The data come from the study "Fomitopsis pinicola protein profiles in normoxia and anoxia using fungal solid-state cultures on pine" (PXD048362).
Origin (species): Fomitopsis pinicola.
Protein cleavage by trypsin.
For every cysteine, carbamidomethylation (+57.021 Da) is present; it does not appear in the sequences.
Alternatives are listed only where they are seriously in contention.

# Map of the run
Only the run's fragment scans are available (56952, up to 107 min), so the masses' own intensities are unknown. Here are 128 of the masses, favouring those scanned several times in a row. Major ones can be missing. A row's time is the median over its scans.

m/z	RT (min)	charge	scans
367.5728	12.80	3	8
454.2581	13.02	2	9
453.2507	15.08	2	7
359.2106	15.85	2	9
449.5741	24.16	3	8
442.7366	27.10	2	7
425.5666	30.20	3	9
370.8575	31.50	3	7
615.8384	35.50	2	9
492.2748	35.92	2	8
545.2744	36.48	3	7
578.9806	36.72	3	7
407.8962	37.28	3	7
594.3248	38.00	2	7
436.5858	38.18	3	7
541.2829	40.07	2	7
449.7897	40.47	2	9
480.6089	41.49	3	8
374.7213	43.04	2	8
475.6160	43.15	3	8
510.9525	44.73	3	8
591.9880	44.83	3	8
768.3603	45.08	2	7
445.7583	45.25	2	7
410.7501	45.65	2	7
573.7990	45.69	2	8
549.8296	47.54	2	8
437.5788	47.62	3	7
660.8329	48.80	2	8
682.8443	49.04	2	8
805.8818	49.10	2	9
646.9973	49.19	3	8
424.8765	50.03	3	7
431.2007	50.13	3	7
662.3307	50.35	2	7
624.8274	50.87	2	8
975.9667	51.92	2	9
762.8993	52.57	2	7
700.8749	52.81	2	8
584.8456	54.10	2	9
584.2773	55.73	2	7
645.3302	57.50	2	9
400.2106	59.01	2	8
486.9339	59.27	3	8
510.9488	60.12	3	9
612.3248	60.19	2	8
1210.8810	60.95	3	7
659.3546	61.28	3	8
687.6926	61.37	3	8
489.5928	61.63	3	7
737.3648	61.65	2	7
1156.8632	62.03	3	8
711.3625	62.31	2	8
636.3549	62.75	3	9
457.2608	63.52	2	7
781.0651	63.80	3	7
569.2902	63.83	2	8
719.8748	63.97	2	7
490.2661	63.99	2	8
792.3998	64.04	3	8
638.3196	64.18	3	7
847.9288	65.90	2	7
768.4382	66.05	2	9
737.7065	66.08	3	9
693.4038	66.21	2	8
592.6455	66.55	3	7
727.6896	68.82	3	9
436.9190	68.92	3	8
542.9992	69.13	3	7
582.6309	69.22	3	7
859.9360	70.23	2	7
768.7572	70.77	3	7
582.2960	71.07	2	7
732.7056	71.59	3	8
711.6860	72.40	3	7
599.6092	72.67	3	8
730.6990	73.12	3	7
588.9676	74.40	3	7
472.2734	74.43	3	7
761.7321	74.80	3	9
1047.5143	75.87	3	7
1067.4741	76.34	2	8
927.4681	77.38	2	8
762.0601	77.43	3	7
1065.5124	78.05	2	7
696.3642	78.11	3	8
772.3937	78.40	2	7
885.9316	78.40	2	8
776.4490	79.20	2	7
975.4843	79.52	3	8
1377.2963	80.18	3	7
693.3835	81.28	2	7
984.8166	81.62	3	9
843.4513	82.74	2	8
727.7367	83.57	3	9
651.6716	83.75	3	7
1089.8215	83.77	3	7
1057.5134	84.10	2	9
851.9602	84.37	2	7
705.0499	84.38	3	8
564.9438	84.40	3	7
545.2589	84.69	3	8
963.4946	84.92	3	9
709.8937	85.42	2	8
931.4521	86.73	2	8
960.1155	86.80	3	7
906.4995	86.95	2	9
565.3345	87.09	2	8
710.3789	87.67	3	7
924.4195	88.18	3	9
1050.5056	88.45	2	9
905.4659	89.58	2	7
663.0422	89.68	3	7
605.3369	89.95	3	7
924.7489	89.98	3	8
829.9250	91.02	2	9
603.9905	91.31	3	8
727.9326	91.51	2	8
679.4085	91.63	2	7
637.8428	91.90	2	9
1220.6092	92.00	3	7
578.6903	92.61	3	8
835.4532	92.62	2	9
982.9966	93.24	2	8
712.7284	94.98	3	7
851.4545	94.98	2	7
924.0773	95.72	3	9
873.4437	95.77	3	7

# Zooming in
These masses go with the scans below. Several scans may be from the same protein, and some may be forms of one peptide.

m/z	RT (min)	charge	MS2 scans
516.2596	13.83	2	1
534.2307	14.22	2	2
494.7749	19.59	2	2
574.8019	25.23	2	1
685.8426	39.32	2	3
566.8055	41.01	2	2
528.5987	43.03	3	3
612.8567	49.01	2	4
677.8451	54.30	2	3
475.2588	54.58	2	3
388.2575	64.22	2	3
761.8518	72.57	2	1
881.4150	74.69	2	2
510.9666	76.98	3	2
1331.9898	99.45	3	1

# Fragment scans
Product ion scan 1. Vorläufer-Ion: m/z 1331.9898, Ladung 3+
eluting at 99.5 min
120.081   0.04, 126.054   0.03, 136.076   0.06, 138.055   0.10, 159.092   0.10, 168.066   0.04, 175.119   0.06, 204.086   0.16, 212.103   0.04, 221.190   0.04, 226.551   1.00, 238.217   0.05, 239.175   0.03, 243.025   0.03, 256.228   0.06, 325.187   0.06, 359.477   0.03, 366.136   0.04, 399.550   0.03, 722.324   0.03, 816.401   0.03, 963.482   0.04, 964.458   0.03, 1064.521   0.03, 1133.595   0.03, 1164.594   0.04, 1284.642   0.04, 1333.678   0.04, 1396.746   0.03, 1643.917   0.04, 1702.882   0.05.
Suggested sequence: no confident match

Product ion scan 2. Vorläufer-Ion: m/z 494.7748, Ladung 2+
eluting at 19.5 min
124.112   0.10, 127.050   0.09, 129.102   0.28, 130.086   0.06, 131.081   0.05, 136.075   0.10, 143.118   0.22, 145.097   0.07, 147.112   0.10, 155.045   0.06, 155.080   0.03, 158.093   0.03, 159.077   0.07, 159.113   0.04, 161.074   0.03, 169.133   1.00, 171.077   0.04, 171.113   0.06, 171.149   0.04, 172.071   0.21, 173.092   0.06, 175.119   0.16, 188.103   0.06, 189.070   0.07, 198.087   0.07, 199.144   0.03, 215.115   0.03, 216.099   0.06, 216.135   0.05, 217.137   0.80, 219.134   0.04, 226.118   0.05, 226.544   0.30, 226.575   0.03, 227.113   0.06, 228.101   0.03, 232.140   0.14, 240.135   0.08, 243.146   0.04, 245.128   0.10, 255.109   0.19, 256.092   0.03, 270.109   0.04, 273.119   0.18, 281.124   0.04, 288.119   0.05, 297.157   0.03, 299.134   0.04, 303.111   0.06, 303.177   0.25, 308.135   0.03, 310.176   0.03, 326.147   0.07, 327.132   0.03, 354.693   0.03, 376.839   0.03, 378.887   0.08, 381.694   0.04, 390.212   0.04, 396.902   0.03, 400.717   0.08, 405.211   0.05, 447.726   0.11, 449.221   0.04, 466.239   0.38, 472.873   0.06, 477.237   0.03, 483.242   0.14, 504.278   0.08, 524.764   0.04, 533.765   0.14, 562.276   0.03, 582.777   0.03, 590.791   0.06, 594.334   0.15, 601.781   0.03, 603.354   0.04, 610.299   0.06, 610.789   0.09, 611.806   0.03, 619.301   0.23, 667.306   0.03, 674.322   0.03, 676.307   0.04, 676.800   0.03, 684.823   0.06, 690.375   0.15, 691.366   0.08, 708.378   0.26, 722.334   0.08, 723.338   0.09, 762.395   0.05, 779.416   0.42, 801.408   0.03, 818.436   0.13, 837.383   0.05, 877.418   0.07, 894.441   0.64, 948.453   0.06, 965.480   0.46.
Suggested sequence: AVQSVVTER
Probability: 0.90
Explained peaks: a2 (143.118), y1-NH3 (158.093), b2 (171.113), y1 (175.119), y7-H2O 2+ (400.717), y3 (405.211), y4 (504.278), y5 (603.354), y6 (690.375), y7-NH3 (801.408), y7 (818.436)
Likely co-fragmented peptide: IMGNTADANKYAGR [z=3] - y2 (232.140), y3 (303.177), y4 (466.239), y5 (594.334), y6 (708.378), y7 (779.416), y8 (894.441), y9 (965.480)

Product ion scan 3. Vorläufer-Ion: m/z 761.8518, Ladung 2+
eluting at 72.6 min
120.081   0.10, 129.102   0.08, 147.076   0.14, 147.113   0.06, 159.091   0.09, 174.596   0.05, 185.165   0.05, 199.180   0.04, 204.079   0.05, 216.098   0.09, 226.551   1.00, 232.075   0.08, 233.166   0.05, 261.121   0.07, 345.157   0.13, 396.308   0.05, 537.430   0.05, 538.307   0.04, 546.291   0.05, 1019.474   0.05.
Suggested sequence: CALWQSISSQTNQ
Probability: 0.90
Explained peaks: y1 (147.076), imm W (159.091), a2 (204.079), b2 (232.075), y2 (261.121), b3 (345.157)

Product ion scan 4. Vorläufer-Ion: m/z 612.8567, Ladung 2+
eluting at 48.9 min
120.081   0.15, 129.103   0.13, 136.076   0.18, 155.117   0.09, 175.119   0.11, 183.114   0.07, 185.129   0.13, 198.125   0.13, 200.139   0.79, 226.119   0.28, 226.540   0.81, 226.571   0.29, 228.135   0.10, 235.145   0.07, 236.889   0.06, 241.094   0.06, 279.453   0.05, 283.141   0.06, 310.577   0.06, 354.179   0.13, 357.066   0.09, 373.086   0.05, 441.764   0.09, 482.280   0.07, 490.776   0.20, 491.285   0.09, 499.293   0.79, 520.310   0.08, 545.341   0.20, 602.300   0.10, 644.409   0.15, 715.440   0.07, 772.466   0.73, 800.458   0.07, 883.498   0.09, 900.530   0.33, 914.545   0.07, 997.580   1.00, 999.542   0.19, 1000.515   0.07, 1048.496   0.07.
Suggested sequence: NIPQGAVGLVTR
Probability: 0.99
Explained peaks: y1 (175.119), internal PQ-CO (198.125), a2 (200.139), internal PQ (226.119), b2 (228.135), internal PQG (283.141), internal PQGA (354.179), y9-H2O 2+ (441.764), y10-NH3 2+ (490.776), y10 2+ (499.293), y5 (545.341), y6 (644.409), y7 (715.440), y8 (772.466), y9-NH3 (883.498), y9 (900.530), y10 (997.580)

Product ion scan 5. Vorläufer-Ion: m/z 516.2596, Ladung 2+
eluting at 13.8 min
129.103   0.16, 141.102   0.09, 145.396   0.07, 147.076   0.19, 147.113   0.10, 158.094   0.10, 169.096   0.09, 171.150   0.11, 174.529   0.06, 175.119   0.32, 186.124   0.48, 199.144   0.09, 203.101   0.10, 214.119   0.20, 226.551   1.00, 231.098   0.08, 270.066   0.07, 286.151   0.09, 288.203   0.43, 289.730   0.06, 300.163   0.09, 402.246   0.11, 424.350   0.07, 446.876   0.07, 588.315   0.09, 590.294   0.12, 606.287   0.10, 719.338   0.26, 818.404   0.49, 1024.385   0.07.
Suggested sequence: NVVEEQTGR
Probability: 0.99
Explained peaks: y1-NH3 (158.094), y1 (175.119), a2 (186.124), b2 (214.119), y5 (590.294), y6 (719.338), y7 (818.404)

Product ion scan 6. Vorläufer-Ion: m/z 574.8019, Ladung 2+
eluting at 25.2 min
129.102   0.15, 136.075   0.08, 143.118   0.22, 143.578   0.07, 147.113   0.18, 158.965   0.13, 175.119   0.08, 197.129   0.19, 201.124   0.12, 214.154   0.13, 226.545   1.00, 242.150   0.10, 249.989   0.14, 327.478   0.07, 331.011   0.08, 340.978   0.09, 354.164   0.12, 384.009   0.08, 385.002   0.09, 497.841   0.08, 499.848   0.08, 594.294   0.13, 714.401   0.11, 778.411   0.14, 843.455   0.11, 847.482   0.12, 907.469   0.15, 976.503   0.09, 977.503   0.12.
Suggested sequence: QLEALQTM[Oxidation]AK
Probability: 0.90
Explained peaks: y1-H2O (129.102), y1 (147.113), y2-NH3 (201.124), a2 (214.154), b2 (242.150), b3-NH3 (354.164), y5 (594.294), y7 (778.411), y8-CH4SO (843.455), y8 (907.469)

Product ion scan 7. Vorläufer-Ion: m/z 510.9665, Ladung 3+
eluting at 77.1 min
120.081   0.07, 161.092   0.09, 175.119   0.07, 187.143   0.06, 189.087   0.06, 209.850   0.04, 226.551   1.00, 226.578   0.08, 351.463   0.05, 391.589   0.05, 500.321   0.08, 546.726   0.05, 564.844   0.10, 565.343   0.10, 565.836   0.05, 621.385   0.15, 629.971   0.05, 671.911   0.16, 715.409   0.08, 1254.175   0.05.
Suggested sequence: TSTLETILVEIRR
Probability: 0.99
Explained peaks: a2 (161.092), y1 (175.119), b2 (189.087), y8 2+ (500.321), y9 2+ (564.844), y9 2+ iso1 (565.343), y10 2+ (621.385), y11 2+ (671.911)

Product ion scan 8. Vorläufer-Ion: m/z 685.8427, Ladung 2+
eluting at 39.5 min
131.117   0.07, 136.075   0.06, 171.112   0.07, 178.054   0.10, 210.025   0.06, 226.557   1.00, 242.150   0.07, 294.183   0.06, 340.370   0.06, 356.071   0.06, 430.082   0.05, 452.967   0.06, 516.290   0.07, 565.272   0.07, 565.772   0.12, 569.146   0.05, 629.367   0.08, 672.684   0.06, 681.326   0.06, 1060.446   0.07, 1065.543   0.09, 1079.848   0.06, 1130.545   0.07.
Suggested sequence: IQPNM[Oxidation]GSAVYFK
Probability: 0.60
Explained peaks: imm Y (136.075), b2 (242.150), y2 (294.183), y10 2+ (565.272), y10-CH4SO (1065.543)

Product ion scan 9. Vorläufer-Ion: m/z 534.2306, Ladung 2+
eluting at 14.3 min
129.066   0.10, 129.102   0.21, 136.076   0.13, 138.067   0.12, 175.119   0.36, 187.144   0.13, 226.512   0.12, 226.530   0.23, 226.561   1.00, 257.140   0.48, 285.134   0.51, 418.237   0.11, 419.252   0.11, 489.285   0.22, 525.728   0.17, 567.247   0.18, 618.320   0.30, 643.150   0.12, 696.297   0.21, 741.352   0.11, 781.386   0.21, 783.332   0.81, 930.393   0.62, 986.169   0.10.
Suggested sequence: HFSEGGYDR
Probability: 0.99
Explained peaks: imm Y (136.076), y1 (175.119), a2 (257.140), b2 (285.134), y5 (567.247), y6 (696.297), y7 (783.332), y8 (930.393)

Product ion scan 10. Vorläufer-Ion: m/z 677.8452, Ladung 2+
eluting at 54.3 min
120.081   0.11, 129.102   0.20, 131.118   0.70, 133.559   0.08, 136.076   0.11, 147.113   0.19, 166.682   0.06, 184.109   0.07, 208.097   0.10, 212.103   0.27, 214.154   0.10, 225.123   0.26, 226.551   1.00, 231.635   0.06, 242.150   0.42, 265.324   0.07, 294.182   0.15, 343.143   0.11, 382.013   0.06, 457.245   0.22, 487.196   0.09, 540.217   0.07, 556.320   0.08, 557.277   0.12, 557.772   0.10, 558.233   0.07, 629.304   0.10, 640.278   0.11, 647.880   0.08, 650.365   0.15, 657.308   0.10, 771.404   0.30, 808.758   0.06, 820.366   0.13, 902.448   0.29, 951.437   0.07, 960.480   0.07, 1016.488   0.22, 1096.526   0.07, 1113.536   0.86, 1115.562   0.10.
Suggested sequence: IQPNMGSAVYFK
Probability: 0.99
Explained peaks: imm F (120.081), y1-H2O (129.102), imm Y (136.076), y1 (147.113), internal PN-CO (184.109), internal PN (212.103), a2 (214.154), b2-NH3 (225.123), b2 (242.150), y2 (294.182), internal PNM (343.143), y3 (457.245), internal PNMGS (487.196), y4 (556.320), y10 2+ (557.277), internal PNMGSA (558.233), y7 (771.404), y8 (902.448), y9 (1016.488), y10-NH3 (1096.526), y10 (1113.536)

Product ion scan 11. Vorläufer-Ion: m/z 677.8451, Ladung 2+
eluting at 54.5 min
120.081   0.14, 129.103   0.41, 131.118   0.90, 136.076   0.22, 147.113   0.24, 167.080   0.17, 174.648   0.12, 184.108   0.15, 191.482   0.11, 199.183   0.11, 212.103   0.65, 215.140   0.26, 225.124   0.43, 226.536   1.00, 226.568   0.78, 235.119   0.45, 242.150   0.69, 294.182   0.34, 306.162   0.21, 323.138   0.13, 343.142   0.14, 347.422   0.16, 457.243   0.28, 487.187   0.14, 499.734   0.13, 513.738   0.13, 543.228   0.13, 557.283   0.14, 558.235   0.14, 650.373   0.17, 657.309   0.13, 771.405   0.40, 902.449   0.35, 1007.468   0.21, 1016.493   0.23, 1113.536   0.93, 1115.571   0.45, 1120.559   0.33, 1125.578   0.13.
The same precursor as scan 10 and at about the same time. Recurring here: that scan's y1, y2, y3, y7, y8, y9, y10 and y10 2+.
Suggested sequence: IQPNMGSAVYFK
Probability: 0.99
Explained peaks: imm F (120.081), y1-H2O (129.103), imm Y (136.076), y1 (147.113), b2-NH3 (225.124), b2 (242.150), y2 (294.182), internal PNM (343.142), y3 (457.243), y9-H2O 2+ (499.734), y10 2+ (557.283), internal PNMGSA (558.235), y7 (771.405), y8 (902.449), y9 (1016.493), y10 (1113.536)

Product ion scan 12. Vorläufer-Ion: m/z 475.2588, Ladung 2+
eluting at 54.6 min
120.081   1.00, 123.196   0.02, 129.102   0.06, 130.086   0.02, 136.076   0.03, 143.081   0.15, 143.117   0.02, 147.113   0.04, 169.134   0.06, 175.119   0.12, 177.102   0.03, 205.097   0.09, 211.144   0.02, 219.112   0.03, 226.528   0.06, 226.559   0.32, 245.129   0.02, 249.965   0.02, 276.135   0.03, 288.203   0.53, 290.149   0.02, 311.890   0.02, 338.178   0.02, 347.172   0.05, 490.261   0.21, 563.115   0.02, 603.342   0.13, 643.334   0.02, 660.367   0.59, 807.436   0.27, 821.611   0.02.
Suggested sequence: AAFGISDLR
Probability: 0.99
Explained peaks: imm F (120.081), b2 (143.081), y1 (175.119), internal FG-CO (177.102), internal FG (205.097), internal AF (219.112), internal AFG (276.135), y2 (288.203), b3 (290.149), b4 (347.172), y4 (490.261), y5 (603.342), y6-NH3 (643.334), y6 (660.367), y7 (807.436)

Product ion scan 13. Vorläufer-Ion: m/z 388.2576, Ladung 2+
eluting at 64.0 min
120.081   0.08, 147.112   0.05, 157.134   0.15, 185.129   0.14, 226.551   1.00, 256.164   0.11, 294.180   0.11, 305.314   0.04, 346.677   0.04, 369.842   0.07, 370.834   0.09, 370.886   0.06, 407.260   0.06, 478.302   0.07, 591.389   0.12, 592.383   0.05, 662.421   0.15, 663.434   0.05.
Suggested sequence: IAIALFK
Probability: 0.98
Explained peaks: imm F (120.081), y1 (147.112), a2 (157.134), b2 (185.129), internal AIA (256.164), y2 (294.180), y3 (407.260), y4 (478.302), y5 (591.389), y6 (662.421)

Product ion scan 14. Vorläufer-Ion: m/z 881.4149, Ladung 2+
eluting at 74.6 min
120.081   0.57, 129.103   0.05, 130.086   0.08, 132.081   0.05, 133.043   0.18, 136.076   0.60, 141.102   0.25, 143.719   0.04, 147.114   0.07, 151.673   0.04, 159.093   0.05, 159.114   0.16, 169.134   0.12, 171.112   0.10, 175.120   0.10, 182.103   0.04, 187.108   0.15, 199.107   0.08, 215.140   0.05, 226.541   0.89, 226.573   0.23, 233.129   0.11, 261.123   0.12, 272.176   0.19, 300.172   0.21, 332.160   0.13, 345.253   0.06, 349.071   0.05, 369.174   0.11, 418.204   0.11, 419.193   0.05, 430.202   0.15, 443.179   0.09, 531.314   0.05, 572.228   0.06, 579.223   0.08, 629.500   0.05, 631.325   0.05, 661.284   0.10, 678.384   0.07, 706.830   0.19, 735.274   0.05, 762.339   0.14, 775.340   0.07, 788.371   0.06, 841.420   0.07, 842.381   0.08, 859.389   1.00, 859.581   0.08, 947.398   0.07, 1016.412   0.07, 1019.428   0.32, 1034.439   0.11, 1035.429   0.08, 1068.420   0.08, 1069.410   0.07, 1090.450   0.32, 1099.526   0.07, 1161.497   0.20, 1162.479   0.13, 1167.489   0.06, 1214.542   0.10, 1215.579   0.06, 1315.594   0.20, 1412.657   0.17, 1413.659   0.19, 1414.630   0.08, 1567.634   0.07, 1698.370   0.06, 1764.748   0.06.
Suggested sequence: SVYPTDEEYFADVVK
Probability: 0.99
Explained peaks: imm F (120.081), y1-H2O (129.103), y1-NH3 (130.086), imm Y (136.076), y1 (147.114), a2 (159.114), b2 (187.108), b3-H2O (332.160), y3 (345.253), internal PTDE (443.179), y5 (531.314), y6 (678.384), y12 2+ (706.830), y13 2+ (788.371), y9 (1099.526), y10 (1214.542), y11 (1315.594), y12 (1412.657), y12 iso1 (1413.659)
Likely co-fragmented peptide: IWPYASCPVGDSFAACPTNENER [z=3] - y1 (175.120), b2 (300.172), y3 (418.204), b5 (631.325), y6 (762.339), y7 (859.389), y8 (1019.428), y10 (1161.497)

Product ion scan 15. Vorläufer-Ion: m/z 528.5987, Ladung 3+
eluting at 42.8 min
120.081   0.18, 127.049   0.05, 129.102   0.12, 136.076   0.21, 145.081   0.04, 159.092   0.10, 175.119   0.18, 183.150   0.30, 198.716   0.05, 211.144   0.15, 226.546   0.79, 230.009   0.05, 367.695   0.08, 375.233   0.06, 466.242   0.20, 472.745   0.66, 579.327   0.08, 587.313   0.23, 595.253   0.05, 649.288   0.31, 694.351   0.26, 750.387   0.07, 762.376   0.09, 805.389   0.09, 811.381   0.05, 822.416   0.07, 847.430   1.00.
Suggested sequence: AYREEIQDLYQR
Probability: 0.99
Explained peaks: imm Y (136.076), y1 (175.119), y3 (466.242), y4 (579.327), b5 (649.288), y5 (694.351), b6 (762.376), y6-NH3 (805.389), y6 (822.416)

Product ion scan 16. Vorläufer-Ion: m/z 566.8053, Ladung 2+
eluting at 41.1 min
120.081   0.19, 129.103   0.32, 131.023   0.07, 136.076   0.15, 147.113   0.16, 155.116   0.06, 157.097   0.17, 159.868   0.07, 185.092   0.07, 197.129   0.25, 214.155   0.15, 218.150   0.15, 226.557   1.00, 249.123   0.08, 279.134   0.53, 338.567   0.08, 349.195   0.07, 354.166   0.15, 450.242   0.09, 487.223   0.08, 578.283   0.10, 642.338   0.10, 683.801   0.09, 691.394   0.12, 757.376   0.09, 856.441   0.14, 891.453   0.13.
Suggested sequence: QLEALQTMAK
Probability: 0.99
Explained peaks: y1-H2O (129.103), y1 (147.113), a2 (214.155), y2 (218.150), y3 (349.195), b3-NH3 (354.166), y4 (450.242), y6 (691.394), y8 (891.453)

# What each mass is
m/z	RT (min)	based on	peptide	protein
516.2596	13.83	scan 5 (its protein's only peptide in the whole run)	NVVEEQTGR	F-box domain-containing protein (S8FEE6) (rests on one peptide)
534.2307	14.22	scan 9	HFSEGGYDR	Cobalamin-independent methionine synthase MetE C-terminal/archaeal domain-containing protein (S8FE31)
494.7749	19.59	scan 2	AVQSVVTER	Band 7 domain-containing protein (S8E828)
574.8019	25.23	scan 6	QLEALQTM[Oxidation]AK	Band 7 domain-containing protein (S8E828)
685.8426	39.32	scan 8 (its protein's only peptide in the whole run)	IQPNM[Oxidation]GSAVYFK (uncertain)	galacturonan 1,4-alpha-galacturonidase (S8EFG4), if the peptide is right (rests on one peptide)
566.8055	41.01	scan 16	QLEALQTMAK	Band 7 domain-containing protein (S8E828)
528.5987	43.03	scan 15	AYREEIQDLYQR	Cobalamin-independent methionine synthase MetE C-terminal/archaeal domain-containing protein (S8FE31)
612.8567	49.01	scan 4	NIPQGAVGLVTR	Band 7 domain-containing protein (S8E828)
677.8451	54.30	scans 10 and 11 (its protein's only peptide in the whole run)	IQPNMGSAVYFK	galacturonan 1,4-alpha-galacturonidase (S8EFG4) (rests on one peptide)
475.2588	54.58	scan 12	AAFGISDLR	Band 7 domain-containing protein (S8E828)
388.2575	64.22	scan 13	IAIALFK	Cobalamin-independent methionine synthase MetE C-terminal/archaeal domain-containing protein (S8FE31)
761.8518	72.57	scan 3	CALWQSISSQTNQ	Carboxylic ester hydrolase (S8FB37)
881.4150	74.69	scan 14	SVYPTDEEYFADVVK	Cobalamin-independent methionine synthase MetE C-terminal/archaeal domain-containing protein (S8FE31)
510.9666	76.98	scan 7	TSTLETILVEIRR	UBC core domain-containing protein (S8E8P4)
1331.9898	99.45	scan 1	not assigned	-

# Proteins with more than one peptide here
- Scans 2, 4, 6, 12 and 16: 4 peptides of Band 7 domain-containing protein (FOMPIDRAFT_1049291, S8E828, Fomitopsis schrenkii). These scans cover residues 99-110, 173-181, 200-208 and 292-301 of its 358 residues.
- Scans 9, 13, 14 and 15: 4 peptides of Cobalamin-independent methionine synthase MetE C-terminal/archaeal domain-containing protein (FOMPIDRAFT_1024052, S8FE31, Fomitopsis schrenkii). These scans cover residues 173-199 and 268-283 of its 399 residues.